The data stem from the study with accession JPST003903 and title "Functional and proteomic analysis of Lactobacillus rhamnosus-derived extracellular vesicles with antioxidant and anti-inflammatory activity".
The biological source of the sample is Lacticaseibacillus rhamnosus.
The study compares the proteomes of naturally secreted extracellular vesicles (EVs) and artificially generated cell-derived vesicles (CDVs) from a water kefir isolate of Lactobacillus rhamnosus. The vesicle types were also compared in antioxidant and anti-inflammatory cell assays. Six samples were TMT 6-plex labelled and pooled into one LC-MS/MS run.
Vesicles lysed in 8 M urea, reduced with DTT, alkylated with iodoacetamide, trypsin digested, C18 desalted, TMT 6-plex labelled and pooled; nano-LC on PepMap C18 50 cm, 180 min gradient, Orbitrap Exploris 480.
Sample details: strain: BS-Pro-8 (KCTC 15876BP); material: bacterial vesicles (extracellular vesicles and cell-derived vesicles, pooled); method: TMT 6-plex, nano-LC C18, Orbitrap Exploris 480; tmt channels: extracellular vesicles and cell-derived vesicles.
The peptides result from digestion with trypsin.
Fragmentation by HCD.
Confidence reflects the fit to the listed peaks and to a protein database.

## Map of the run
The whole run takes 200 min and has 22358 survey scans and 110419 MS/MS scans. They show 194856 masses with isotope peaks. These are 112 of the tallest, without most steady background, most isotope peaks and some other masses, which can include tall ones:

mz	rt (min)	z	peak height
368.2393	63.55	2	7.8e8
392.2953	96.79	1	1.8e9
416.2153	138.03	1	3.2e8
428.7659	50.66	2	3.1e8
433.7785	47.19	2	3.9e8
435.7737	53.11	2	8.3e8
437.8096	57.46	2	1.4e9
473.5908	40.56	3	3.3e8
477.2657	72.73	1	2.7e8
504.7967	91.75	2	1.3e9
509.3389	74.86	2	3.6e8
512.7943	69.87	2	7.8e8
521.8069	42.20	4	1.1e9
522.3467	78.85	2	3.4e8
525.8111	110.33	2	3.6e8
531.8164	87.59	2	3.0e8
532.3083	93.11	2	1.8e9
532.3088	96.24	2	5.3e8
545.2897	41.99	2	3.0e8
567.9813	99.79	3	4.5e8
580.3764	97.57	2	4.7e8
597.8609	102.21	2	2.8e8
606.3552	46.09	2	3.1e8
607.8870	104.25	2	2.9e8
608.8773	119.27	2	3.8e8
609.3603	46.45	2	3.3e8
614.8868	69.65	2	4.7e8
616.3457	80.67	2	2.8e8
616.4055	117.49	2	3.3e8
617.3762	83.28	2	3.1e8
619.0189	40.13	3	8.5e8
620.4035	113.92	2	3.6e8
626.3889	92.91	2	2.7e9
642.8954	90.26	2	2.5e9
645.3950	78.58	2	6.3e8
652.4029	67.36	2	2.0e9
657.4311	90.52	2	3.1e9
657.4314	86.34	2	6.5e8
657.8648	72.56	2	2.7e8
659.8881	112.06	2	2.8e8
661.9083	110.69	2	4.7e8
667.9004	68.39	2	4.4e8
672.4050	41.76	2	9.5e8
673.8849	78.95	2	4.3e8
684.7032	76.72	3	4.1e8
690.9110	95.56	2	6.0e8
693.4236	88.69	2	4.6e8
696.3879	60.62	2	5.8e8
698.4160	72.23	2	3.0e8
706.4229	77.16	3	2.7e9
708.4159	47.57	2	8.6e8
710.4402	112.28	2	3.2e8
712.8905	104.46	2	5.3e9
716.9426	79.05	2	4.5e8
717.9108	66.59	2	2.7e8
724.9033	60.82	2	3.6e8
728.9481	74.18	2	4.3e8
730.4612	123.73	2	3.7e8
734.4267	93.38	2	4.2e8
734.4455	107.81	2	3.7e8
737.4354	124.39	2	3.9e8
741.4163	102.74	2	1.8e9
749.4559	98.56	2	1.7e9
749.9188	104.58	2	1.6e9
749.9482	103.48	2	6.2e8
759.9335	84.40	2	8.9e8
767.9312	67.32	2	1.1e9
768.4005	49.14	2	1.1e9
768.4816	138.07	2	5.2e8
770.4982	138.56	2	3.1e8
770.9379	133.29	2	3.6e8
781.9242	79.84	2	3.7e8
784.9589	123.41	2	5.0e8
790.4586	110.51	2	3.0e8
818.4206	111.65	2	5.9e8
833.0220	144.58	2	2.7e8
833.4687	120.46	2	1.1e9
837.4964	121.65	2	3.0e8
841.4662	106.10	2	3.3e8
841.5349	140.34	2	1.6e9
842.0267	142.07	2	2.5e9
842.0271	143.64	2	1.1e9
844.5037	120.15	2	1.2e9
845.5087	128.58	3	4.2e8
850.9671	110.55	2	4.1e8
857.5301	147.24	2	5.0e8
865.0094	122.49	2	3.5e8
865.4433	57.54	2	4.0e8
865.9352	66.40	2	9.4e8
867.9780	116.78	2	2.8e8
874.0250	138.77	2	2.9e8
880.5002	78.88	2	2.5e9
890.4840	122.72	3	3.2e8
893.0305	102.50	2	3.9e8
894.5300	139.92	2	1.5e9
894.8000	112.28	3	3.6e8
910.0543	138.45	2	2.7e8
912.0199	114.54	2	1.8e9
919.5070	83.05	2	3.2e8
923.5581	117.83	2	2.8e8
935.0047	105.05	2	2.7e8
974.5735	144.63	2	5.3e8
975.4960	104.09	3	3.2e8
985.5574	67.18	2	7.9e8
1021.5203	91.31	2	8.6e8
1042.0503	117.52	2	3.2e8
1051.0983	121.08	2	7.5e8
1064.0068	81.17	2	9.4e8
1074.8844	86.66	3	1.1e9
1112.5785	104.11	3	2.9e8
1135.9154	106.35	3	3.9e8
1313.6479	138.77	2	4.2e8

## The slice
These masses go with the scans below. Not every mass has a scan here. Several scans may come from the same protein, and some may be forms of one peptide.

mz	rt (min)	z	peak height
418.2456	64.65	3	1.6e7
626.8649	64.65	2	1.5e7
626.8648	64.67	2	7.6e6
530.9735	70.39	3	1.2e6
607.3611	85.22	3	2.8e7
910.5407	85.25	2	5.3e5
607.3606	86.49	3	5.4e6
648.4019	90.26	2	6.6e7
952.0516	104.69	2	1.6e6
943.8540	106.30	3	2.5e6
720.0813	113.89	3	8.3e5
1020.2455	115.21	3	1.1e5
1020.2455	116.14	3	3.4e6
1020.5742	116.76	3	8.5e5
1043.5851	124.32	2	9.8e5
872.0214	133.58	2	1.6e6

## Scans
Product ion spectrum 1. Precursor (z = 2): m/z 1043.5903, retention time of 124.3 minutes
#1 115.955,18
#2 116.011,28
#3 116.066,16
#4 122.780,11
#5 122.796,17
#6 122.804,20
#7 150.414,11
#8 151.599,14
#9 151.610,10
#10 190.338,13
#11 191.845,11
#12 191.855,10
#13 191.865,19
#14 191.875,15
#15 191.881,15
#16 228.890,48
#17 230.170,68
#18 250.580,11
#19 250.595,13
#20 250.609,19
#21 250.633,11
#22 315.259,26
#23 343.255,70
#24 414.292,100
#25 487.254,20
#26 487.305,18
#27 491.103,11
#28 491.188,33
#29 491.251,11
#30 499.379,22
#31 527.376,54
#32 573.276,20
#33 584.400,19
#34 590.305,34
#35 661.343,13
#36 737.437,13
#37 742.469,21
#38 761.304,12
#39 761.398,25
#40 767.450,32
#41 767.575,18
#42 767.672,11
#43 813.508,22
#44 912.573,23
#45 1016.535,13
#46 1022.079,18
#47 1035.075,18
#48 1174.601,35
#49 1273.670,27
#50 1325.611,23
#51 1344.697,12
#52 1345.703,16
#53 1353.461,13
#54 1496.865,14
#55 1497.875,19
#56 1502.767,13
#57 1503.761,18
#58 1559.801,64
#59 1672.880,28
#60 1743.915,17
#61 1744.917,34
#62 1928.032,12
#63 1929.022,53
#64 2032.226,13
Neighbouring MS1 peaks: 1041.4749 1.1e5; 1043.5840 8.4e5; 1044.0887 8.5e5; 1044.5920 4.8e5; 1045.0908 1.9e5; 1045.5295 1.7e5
Top hit: (+229.16)-LAIGGTAVGTGLNAAPNFGR
Estimated confidence: 0.99
Identified fragments: cleaved tag = 230.17; a1 = 315.26; b1 = 343.26; b2 = 414.29; a3 = 499.38; b3 = 527.38; y5-NH3 = 573.28; b4 = 584.40; y5 = 590.31; y6 = 661.34; b6 = 742.47; b7 = 813.51; b8 = 912.57; y10 = 1016.54; parent-NH3^2 = 1035.08; y12 = 1174.60; y13 = 1273.67; y14 = 1344.70; y14+i = 1345.70; b15 = 1496.87; b15+i = 1497.88; y16 = 1502.77; y16+i = 1503.76; y17 = 1559.80; y18 = 1672.88; y19 = 1743.92; y19+i = 1744.92

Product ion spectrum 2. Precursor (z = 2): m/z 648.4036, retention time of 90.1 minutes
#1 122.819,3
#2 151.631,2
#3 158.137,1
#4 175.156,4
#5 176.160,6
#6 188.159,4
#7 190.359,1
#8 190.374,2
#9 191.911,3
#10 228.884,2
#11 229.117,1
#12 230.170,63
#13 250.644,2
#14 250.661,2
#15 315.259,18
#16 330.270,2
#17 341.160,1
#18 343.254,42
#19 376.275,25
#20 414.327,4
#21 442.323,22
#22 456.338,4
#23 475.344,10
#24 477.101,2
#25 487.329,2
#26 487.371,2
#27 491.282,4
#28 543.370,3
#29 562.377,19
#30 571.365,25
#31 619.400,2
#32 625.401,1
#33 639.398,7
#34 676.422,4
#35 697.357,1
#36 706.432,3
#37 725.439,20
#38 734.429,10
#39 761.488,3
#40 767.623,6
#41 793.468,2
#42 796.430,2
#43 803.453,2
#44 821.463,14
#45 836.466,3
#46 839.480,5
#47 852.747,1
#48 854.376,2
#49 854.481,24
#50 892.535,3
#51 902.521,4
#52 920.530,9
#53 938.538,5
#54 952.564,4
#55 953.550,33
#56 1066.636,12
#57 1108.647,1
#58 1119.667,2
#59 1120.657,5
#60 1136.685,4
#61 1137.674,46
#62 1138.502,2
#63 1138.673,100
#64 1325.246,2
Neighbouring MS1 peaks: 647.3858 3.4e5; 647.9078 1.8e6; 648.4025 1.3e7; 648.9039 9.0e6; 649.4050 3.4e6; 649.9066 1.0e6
Top hit: (+229.16)-LVEYSVK(+229.16)
Estimated confidence: 0.99
Identified fragments: int. VE = 229.12; cleaved tag = 230.17; a1 = 315.26; b1 = 343.25; y1 = 376.28; a2 = 414.33; b2 = 442.32; y2 = 475.34; a3 = 543.37; y3 = 562.38; b3 = 571.37; parent-H2O^2 = 639.40; a4 = 706.43; y4 = 725.44; b4 = 734.43; a5 = 793.47; b5-H2O = 803.45; b5 = 821.46; y5-H2O = 836.47; y5 = 854.48; a6 = 892.54; b6-H2O = 902.52; b6 = 920.53; y6 = 953.55

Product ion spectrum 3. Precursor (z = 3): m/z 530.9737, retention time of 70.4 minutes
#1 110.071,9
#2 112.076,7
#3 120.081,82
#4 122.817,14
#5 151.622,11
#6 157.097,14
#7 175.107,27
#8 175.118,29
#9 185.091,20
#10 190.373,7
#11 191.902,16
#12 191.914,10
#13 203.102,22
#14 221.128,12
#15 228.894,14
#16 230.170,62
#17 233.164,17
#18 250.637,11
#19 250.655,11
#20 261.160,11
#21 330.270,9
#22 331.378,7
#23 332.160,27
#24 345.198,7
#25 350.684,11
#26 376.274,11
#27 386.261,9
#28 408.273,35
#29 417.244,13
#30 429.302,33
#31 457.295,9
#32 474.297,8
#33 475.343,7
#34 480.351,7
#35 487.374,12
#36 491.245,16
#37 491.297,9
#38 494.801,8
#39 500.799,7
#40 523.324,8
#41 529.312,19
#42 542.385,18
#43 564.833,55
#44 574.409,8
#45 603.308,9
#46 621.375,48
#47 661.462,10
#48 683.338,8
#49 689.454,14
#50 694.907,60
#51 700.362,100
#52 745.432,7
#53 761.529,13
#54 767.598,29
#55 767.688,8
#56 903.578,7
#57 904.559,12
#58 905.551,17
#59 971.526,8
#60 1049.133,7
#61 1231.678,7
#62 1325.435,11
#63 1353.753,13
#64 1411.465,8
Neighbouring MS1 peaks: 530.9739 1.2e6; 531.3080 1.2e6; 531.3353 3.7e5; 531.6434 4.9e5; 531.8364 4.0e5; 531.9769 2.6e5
Top hit: TTFLAK(+229.16)PGEIER
Estimated confidence: 0.99
Identified fragments: F immonium = 120.08; a2 = 175.11; y1 = 175.12; b2-H2O = 185.09; b2 = 203.10; cleaved tag = 230.17; int. FL-CO = 233.16; int. FL = 261.16; b3-H2O = 332.16; y6^2 = 350.68; y3 = 417.24; int. AK(+229.16) = 429.30; b7^2 = 494.80; y7^2 = 529.31; int. LAK(+229.16) = 542.39; y8^2 = 564.83; y5 = 603.31; y9^2 = 621.38; y6-NH3 = 683.34; int. FLAK(+229.16) = 689.45; y10^2 = 694.91; y6 = 700.36; y11^2 = 745.43

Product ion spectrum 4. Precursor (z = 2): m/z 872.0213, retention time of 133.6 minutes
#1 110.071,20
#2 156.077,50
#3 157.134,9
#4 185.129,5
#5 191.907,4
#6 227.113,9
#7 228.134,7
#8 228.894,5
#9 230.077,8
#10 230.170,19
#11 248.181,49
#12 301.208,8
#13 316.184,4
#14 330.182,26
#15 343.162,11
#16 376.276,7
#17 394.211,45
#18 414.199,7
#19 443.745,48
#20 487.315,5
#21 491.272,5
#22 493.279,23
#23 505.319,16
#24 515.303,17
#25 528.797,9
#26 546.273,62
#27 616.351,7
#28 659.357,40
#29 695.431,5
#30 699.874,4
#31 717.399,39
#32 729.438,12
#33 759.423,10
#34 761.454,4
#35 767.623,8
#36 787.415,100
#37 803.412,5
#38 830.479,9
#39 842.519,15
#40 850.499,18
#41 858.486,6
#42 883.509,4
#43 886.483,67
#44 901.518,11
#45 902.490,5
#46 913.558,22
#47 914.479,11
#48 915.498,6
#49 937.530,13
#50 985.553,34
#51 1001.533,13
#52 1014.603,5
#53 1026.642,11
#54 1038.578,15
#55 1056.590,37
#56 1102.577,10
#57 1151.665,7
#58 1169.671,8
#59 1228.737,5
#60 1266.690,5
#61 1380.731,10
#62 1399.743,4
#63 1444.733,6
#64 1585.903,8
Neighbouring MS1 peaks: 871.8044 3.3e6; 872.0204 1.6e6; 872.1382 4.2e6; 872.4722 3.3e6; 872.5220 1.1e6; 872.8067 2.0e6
Top hit: (+229.16)-AVDTLLALPDEK(+229.16)
Estimated confidence: 0.99
Identified fragments: cleaved tag = 230.17; b1 = 301.21; y1 = 376.28; y2 = 505.32; b3 = 515.30; b4 = 616.35; y4 = 717.40; b5 = 729.44; y5 = 830.48; b6 = 842.52; y6-H2O = 883.51; y6 = 901.52; b7 = 913.56; y7 = 1014.60; b8 = 1026.64; y9 = 1228.74

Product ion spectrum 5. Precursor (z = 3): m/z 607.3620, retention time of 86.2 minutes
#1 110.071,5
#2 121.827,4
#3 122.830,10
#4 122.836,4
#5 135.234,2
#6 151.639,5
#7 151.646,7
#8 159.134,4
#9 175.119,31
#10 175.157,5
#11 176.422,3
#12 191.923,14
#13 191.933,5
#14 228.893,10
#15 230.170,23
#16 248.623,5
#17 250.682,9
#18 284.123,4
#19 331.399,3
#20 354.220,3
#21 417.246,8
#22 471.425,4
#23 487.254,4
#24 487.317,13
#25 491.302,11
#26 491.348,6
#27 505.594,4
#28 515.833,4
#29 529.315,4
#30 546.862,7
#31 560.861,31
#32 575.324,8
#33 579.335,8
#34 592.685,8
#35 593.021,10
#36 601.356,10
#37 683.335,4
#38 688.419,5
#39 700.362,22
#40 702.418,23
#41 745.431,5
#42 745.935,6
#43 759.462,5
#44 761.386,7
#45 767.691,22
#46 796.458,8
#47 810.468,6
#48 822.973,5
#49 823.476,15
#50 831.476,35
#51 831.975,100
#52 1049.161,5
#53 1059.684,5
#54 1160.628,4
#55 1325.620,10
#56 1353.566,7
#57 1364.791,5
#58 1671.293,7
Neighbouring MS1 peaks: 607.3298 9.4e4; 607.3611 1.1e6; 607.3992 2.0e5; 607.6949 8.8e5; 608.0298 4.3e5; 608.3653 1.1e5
Relative to scan 3, the neutral mass is about 229.16 Da heavier. The peaks in common include that scan's y1, y3, y6, y7^2 and y11^2.
Top hit: (+229.16)-TTFLAK(+229.16)PGEIER
Estimated confidence: 0.99
Identified fragments: y1 = 175.12; cleaved tag = 230.17; int. PGE = 284.12; y3 = 417.25; y7^2 = 529.32; b6^2 = 560.86; b3 = 579.34; parent-H2O^3 = 601.36; y6-NH3 = 683.34; y6 = 700.36; b9^2 = 702.42; y11^2 = 745.43; y11^2+i = 745.94; b11^2 = 823.48

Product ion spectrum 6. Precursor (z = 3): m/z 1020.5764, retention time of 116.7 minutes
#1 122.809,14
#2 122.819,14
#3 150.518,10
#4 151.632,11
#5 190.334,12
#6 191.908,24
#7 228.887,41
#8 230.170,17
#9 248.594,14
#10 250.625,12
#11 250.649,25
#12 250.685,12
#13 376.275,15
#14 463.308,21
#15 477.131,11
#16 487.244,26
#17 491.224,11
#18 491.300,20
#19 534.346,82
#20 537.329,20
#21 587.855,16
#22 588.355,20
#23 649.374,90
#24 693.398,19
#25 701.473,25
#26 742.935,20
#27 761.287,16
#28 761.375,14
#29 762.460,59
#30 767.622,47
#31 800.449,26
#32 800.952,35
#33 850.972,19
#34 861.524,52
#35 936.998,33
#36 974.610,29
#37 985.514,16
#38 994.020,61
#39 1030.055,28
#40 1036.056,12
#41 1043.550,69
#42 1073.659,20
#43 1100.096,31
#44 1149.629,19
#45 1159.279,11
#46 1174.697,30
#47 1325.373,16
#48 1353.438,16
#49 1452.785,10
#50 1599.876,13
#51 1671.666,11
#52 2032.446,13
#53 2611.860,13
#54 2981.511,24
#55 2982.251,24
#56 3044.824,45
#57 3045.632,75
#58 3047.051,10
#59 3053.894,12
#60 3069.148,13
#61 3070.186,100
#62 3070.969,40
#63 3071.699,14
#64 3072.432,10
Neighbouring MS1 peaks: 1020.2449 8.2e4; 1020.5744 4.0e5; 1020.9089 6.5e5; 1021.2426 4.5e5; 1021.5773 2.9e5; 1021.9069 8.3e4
Top hit: (+229.16)-NK(+229.16)PQFTPNVDTGDNVIVIN(+0.98)ASK(+229.16)
Estimated confidence: 0.99
Identified fragments: cleaved tag = 230.17; y1 = 376.28; y2 = 463.31; y3 = 534.35; b5^2 = 537.33; b6^2 = 587.86; b6^2+i = 588.36; y4 = 649.37; b8^2 = 693.40; b2 = 701.47; b9^2 = 742.94; y5 = 762.46; b10^2 = 800.45; b10^2+i = 800.95; b11^2 = 850.97; y6 = 861.52; b13^2 = 937.00; y7 = 974.61; b14-NH3^2 = 985.51; b14^2 = 994.02; b15^2 = 1043.55; b5 = 1073.66; b16^2 = 1100.10; b17^2 = 1149.63; b6 = 1174.70; b10 = 1599.88

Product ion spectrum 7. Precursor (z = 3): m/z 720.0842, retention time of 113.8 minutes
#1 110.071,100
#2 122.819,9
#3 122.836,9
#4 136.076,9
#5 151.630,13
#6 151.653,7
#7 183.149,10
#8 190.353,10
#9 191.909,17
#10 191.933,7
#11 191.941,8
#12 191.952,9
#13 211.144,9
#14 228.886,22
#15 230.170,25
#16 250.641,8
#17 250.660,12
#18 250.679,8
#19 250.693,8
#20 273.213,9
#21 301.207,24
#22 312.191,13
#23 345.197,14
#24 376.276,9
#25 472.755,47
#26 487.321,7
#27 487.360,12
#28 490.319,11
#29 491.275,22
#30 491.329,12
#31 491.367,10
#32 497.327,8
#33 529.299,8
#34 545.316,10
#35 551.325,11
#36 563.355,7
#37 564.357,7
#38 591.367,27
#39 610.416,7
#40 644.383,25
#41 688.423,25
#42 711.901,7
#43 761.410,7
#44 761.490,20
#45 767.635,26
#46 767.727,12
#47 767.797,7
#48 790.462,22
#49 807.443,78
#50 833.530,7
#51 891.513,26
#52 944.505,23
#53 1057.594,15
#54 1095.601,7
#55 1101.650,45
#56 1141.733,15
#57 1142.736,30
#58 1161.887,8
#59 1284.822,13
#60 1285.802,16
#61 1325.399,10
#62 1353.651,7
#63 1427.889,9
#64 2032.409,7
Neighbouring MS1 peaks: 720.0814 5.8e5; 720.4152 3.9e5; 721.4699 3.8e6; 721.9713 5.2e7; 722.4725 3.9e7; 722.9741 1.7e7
Top hit: (+229.16)-LSDVYHLPLTAQTNK(+229.16)
Estimated confidence: 0.99
Identified fragments: H immonium = 110.07; Y immonium = 136.08; int. LP-CO = 183.15; int. LP = 211.14; cleaved tag = 230.17; int. PLT = 312.19; y1 = 376.28; b6^2 = 472.76; y2 = 490.32; b7^2 = 529.30; b3 = 545.32; y8^2 = 551.33; y3 = 591.37; b4 = 644.38; y5 = 790.46; b5 = 807.44; y6 = 891.51; b6 = 944.51; b7 = 1057.59; y8 = 1101.65

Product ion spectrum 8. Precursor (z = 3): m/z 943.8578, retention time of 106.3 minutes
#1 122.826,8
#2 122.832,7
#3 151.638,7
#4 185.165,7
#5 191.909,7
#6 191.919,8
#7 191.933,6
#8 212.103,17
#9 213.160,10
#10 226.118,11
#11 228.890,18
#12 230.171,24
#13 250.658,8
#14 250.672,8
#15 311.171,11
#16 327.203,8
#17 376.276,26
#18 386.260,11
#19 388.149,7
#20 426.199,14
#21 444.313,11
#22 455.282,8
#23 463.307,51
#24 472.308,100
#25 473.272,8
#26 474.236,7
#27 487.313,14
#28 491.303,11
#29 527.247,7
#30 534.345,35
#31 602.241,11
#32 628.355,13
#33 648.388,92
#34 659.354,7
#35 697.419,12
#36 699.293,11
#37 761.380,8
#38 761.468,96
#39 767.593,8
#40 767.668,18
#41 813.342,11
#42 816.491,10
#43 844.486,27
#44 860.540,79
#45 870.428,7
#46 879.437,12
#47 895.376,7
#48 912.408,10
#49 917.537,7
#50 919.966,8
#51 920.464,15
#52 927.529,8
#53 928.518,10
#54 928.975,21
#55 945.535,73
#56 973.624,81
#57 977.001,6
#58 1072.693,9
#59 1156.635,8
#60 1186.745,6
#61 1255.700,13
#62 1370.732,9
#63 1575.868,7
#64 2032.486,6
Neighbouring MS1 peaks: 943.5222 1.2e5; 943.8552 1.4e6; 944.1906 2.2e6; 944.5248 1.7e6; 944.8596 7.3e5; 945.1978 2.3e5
Relative to scan 6, this peptide measures about 230.16 Da lighter. Shared peaks include that scan's y1, y2 and y3.
Top hit: NK(+229.16)PQFTPNVDTGDNVIVINASK(+229.16)
Estimated confidence: 0.99
Identified fragments: int. VI-CO = 185.17; int. PN = 212.10; int. VI = 213.16; int. PQ = 226.12; cleaved tag = 230.17; int. PNV = 311.17; int. NVI = 327.20; y1 = 376.28; int. TGDN = 388.15; int. PNVD = 426.20; a2 = 444.31; b2-NH3 = 455.28; y2 = 463.31; b2 = 472.31; b6^2 = 473.27; int. PQFT = 474.24; y7^2 = 487.31; int. PNVDT = 527.25; y3 = 534.35; b9^2 = 628.36; y4 = 648.39; b4 = 697.42; y5 = 761.47; a5 = 816.49; b5 = 844.49; y6 = 860.54; b14-H2O^2 = 870.43; b14^2 = 879.44; a6 = 917.54; b15-H2O^2 = 919.97; b15-NH3^2 = 920.46; b6-H2O = 927.53; b6-NH3 = 928.52; b15^2 = 928.98; b6 = 945.54; y7 = 973.62; b16-NH3^2 = 977.00; y8 = 1072.69; b8 = 1156.64; y9 = 1186.75; b9 = 1255.70; b10 = 1370.73

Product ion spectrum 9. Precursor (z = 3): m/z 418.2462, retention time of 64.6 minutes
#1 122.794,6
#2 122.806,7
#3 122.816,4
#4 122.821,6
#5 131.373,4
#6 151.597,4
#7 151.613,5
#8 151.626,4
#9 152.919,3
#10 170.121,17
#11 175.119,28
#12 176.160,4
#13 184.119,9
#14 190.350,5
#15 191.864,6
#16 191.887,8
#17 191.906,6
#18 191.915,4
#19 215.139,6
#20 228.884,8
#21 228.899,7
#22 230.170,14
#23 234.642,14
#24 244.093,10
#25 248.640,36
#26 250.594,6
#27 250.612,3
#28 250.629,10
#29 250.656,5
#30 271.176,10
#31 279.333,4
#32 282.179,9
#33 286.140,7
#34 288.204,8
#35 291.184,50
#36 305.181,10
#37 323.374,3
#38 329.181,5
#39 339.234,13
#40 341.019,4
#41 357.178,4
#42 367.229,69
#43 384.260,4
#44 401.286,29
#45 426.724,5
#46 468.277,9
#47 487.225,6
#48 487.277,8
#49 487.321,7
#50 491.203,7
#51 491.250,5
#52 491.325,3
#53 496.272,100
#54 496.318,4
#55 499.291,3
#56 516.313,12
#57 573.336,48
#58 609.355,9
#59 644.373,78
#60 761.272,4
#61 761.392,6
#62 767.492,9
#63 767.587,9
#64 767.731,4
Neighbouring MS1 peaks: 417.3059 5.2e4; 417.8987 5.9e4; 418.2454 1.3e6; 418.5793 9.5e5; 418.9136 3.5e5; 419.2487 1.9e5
Top hit: (+229.16)-HEIAGDLLR
Estimated confidence: 0.99
Identified fragments: y1 = 175.12; b1^2 = 184.12; cleaved tag = 230.17; int. AGD = 244.09; b2^2 = 248.64; y2-NH3 = 271.18; int. GDL = 286.14; y2 = 288.20; b3^2 = 305.18; a1 = 339.23; int. IAGD = 357.18; b1 = 367.23; y3-NH3 = 384.26; y3 = 401.29; b6^2 = 426.72; a2 = 468.28; b2 = 496.27; y4-NH3 = 499.29; y4 = 516.31; y5 = 573.34; b3 = 609.36; y6 = 644.37

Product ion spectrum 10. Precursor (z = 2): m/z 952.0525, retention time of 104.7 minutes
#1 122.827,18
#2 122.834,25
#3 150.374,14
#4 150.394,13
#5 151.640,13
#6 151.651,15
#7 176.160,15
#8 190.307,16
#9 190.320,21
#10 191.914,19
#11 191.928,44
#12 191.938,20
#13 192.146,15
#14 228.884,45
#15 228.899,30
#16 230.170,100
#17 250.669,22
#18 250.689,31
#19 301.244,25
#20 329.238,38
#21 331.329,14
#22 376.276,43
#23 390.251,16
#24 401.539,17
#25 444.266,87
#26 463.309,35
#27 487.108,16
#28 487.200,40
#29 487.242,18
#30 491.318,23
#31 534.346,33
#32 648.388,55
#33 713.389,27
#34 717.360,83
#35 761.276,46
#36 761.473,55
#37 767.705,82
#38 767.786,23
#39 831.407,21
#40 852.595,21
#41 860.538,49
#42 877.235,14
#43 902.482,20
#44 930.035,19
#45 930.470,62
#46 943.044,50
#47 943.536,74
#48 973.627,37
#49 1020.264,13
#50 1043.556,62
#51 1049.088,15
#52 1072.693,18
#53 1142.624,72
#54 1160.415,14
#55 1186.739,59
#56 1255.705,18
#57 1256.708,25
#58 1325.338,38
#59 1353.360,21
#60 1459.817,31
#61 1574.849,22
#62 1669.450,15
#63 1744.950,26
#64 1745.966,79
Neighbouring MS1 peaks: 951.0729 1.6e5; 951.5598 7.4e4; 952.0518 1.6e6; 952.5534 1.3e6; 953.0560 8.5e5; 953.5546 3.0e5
Relative to scan 8, the neutral mass is about 926.46 Da lighter. Shared peaks include that scan's y2, y3, y4, y5, y6, y7, y8 and y9. Moved by the same mass: that scan's b9 to 329.24 (b1 here), b10 to 444.27 (b2 here).
Top hit: (+229.16)-VDTGDNVIVINASK(+229.16)
Estimated confidence: 0.99
Identified fragments: cleaved tag = 230.17; a1 = 301.24; b1 = 329.24; y1 = 376.28; b2 = 444.27; y2 = 463.31; y3 = 534.35; y4 = 648.39; b5 = 717.36; y5 = 761.47; b6 = 831.41; y6 = 860.54; a7 = 902.48; b7 = 930.47; parent-H2O^2 = 943.04; parent-NH3^2 = 943.54; y7 = 973.63; b8 = 1043.56; y8 = 1072.69; b9 = 1142.62; y9 = 1186.74; b10 = 1255.71; b10+i = 1256.71; y12 = 1459.82; y13 = 1574.85

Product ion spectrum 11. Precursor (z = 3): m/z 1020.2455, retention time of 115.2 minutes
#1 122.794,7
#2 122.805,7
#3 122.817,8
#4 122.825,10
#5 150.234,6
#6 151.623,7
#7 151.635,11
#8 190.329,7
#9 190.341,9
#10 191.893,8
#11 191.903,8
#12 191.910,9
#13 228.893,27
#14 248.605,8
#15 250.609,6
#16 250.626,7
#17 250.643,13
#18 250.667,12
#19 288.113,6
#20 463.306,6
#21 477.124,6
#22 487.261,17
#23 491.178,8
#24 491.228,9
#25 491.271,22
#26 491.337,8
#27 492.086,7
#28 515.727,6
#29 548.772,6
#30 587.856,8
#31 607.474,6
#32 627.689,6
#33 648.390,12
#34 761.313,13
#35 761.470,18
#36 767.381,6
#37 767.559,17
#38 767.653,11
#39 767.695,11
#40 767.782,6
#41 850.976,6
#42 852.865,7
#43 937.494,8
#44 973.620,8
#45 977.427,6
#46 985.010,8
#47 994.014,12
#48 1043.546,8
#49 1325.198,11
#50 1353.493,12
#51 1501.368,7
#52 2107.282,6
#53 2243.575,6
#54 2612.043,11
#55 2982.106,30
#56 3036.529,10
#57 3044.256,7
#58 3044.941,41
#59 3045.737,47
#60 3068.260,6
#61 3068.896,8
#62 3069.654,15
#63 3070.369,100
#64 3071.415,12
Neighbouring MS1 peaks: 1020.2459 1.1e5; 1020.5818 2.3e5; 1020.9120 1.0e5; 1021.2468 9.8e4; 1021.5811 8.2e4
Compared with scan 8, this peptide measures about 229.16 Da heavier. The peaks in common include scan 8's y2, y4, y5 and y7. Moved by the same mass, divided by the ion's charge: that scan's b6^2 to 587.86, b14^2 to 994.01, b15^2 to 1043.55.
Top hit: (+229.16)-NK(+229.16)PQFTPNVDTGDNVIVINASK(+229.16)
Estimated confidence: 0.90
Identified fragments: y2 = 463.31; b6^2 = 587.86; y4 = 648.39; y5 = 761.47; b11^2 = 850.98; y7 = 973.62; b14-H2O^2 = 985.01; b14^2 = 994.01; b15^2 = 1043.55

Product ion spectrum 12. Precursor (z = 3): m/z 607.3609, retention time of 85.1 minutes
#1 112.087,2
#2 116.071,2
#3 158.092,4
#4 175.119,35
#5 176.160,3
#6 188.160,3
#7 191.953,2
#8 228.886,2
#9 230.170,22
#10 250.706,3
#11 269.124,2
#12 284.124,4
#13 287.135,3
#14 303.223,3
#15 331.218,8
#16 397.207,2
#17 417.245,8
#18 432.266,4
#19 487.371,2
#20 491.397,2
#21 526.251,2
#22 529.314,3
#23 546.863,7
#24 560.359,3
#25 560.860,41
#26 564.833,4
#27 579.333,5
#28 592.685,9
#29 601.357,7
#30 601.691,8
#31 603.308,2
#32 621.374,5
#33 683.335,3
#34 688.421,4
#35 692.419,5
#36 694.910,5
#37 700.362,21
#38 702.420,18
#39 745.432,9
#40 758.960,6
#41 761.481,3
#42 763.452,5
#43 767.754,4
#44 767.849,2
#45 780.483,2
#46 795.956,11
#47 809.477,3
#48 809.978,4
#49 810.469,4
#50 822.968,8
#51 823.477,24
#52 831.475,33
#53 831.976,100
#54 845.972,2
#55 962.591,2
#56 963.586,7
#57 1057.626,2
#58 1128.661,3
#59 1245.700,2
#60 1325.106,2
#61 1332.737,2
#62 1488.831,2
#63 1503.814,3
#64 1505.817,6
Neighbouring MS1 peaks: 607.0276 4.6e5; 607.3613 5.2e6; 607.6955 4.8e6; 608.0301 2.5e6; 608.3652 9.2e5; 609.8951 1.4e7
Same precursor as scan 5. Recurring here: scan 5's b6^2, b9^2, b11^2, y1, y3, y6, y7^2 and y11^2.
Top hit: (+229.16)-TTFLAK(+229.16)PGEIER
Estimated confidence: 0.99
Identified fragments: R-NH3 immonium = 112.09; y1-NH3 = 158.09; y1 = 175.12; cleaved tag = 230.17; int. PGE = 284.12; y2-NH3 = 287.14; a1 = 303.22; b1 = 331.22; int. PGEI = 397.21; y3 = 417.25; b2 = 432.27; int. PGEIE = 526.25; y7^2 = 529.31; b6^2 = 560.86; y8^2 = 564.83; b3 = 579.33; parent-H2O^3 = 601.36; parent-NH3^3 = 601.69; y5 = 603.31; y9^2 = 621.37; y6-NH3 = 683.34; b4 = 692.42; y10^2 = 694.91; y6 = 700.36; b9^2 = 702.42; y11^2 = 745.43; b10^2 = 758.96; b5 = 763.45; b11^2 = 823.48; y7 = 1057.63; y8 = 1128.66

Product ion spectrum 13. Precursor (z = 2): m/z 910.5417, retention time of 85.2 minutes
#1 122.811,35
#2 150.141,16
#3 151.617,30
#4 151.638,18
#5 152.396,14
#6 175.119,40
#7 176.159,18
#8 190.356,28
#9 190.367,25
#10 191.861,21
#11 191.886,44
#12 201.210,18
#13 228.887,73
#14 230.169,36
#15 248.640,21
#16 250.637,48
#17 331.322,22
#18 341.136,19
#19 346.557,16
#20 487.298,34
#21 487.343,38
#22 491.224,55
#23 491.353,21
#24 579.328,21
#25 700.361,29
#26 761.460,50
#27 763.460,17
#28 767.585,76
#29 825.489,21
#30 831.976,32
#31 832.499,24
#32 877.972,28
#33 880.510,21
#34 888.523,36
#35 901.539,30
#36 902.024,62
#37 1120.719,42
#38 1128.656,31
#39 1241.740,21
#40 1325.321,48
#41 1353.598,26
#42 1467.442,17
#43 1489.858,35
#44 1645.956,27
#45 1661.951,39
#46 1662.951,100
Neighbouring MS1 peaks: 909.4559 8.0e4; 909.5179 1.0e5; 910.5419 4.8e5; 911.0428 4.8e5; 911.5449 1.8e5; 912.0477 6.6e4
The same neutral mass as scan 5, in a different charge state. Recurring here: scan 5's b3, y1 and y6.
Top hit: (+229.16)-TTFLAK(+229.16)PGEIER
Estimated confidence: 0.99
Identified fragments: y1 = 175.12; cleaved tag = 230.17; b3 = 579.33; y6 = 700.36; b5 = 763.46; parent-H2O^2 = 901.54; parent-NH3^2 = 902.02; b6 = 1120.72; y8 = 1128.66; y9 = 1241.74; y11 = 1489.86; b11 = 1645.96

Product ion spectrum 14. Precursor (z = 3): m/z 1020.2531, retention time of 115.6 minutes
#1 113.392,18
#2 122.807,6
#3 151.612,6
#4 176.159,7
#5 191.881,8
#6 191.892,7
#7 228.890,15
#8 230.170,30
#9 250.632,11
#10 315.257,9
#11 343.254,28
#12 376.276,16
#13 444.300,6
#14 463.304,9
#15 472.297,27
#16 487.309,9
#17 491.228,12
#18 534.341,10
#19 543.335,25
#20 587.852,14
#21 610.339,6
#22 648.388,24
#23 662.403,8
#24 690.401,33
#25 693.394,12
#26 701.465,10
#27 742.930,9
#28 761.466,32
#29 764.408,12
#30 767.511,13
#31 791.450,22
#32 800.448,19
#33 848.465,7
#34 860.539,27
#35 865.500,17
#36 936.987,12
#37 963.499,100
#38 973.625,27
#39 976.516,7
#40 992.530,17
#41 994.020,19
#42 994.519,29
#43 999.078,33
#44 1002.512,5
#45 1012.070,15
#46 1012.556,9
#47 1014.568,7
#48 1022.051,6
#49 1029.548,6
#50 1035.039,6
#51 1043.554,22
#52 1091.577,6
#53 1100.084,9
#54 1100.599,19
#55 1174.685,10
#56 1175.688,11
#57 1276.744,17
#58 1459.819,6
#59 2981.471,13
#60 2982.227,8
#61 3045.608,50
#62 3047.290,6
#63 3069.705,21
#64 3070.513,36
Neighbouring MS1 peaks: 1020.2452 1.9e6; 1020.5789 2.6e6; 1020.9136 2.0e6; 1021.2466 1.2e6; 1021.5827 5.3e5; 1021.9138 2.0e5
The same precursor as scan 11 and at about the same time. Recurring here: that scan's b6^2, b14^2, b15^2, y2, y4, y5 and y7.
Top hit: (+229.16)-NK(+229.16)PQFTPNVDTGDNVIVINASK(+229.16)
Estimated confidence: 0.90
Identified fragments: cleaved tag = 230.17; y1 = 376.28; y2 = 463.30; y7^2 = 487.31; y3 = 534.34; b6^2 = 587.85; y4 = 648.39; b8^2 = 693.39; b2 = 701.47; b9^2 = 742.93; y5 = 761.47; b10-H2O^2 = 791.45; b10^2 = 800.45; y6 = 860.54; b13^2 = 936.99; y7 = 973.63; b14^2 = 994.02; b14^2+i = 994.52; parent-NH3^3 = 1014.57; b15-NH3^2 = 1035.04; b15^2 = 1043.55; b16-NH3^2 = 1091.58; b16^2 = 1100.08; b6 = 1174.69; b6+i = 1175.69; y12 = 1459.82

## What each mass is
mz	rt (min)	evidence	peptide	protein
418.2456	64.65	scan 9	(+229.16)-HEIAGDLLR	rplM
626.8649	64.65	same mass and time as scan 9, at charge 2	(+229.16)-HEIAGDLLR	rplM
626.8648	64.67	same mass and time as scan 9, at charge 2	(+229.16)-HEIAGDLLR	rplM
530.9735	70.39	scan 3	TTFLAK(+229.16)PGEIER	rplM
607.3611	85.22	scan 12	(+229.16)-TTFLAK(+229.16)PGEIER	rplM
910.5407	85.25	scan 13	(+229.16)-TTFLAK(+229.16)PGEIER	rplM
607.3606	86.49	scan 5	(+229.16)-TTFLAK(+229.16)PGEIER	rplM
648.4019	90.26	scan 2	(+229.16)-LVEYSVK(+229.16)	rplM
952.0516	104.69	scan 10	(+229.16)-VDTGDNVIVINASK(+229.16)	rplM
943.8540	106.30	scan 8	NK(+229.16)PQFTPNVDTGDNVIVINASK(+229.16)	rplM
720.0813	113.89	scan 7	(+229.16)-LSDVYHLPLTAQTNK(+229.16)	fumC
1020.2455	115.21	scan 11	(+229.16)-NK(+229.16)PQFTPNVDTGDNVIVINASK(+229.16)	rplM
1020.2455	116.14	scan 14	(+229.16)-NK(+229.16)PQFTPNVDTGDNVIVINASK(+229.16)	rplM
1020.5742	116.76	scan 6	(+229.16)-NK(+229.16)PQFTPNVDTGDNVIVIN(+0.98)ASK(+229.16)	rplM
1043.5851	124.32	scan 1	(+229.16)-LAIGGTAVGTGLNAAPNFGR	fumC
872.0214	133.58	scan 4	(+229.16)-AVDTLLALPDEK(+229.16)	fumC

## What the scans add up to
- Scans 1, 4 and 7: 3 peptides of Fumarate hydratase class II (fumC, A0AAP8IZJ6). These scans cover residues 76-87, 222-241 and 247-261 of its 459 residues.
- Scans 2, 3, 5, 6, 8, 9, 10, 11, 12, 13 and 14: 5 peptides of Large ribosomal subunit protein uL13 (rplM, A0A0D6U8S2). These scans cover residues 3-14, 41-62, 87-95 and 101-107 of its 148 residues.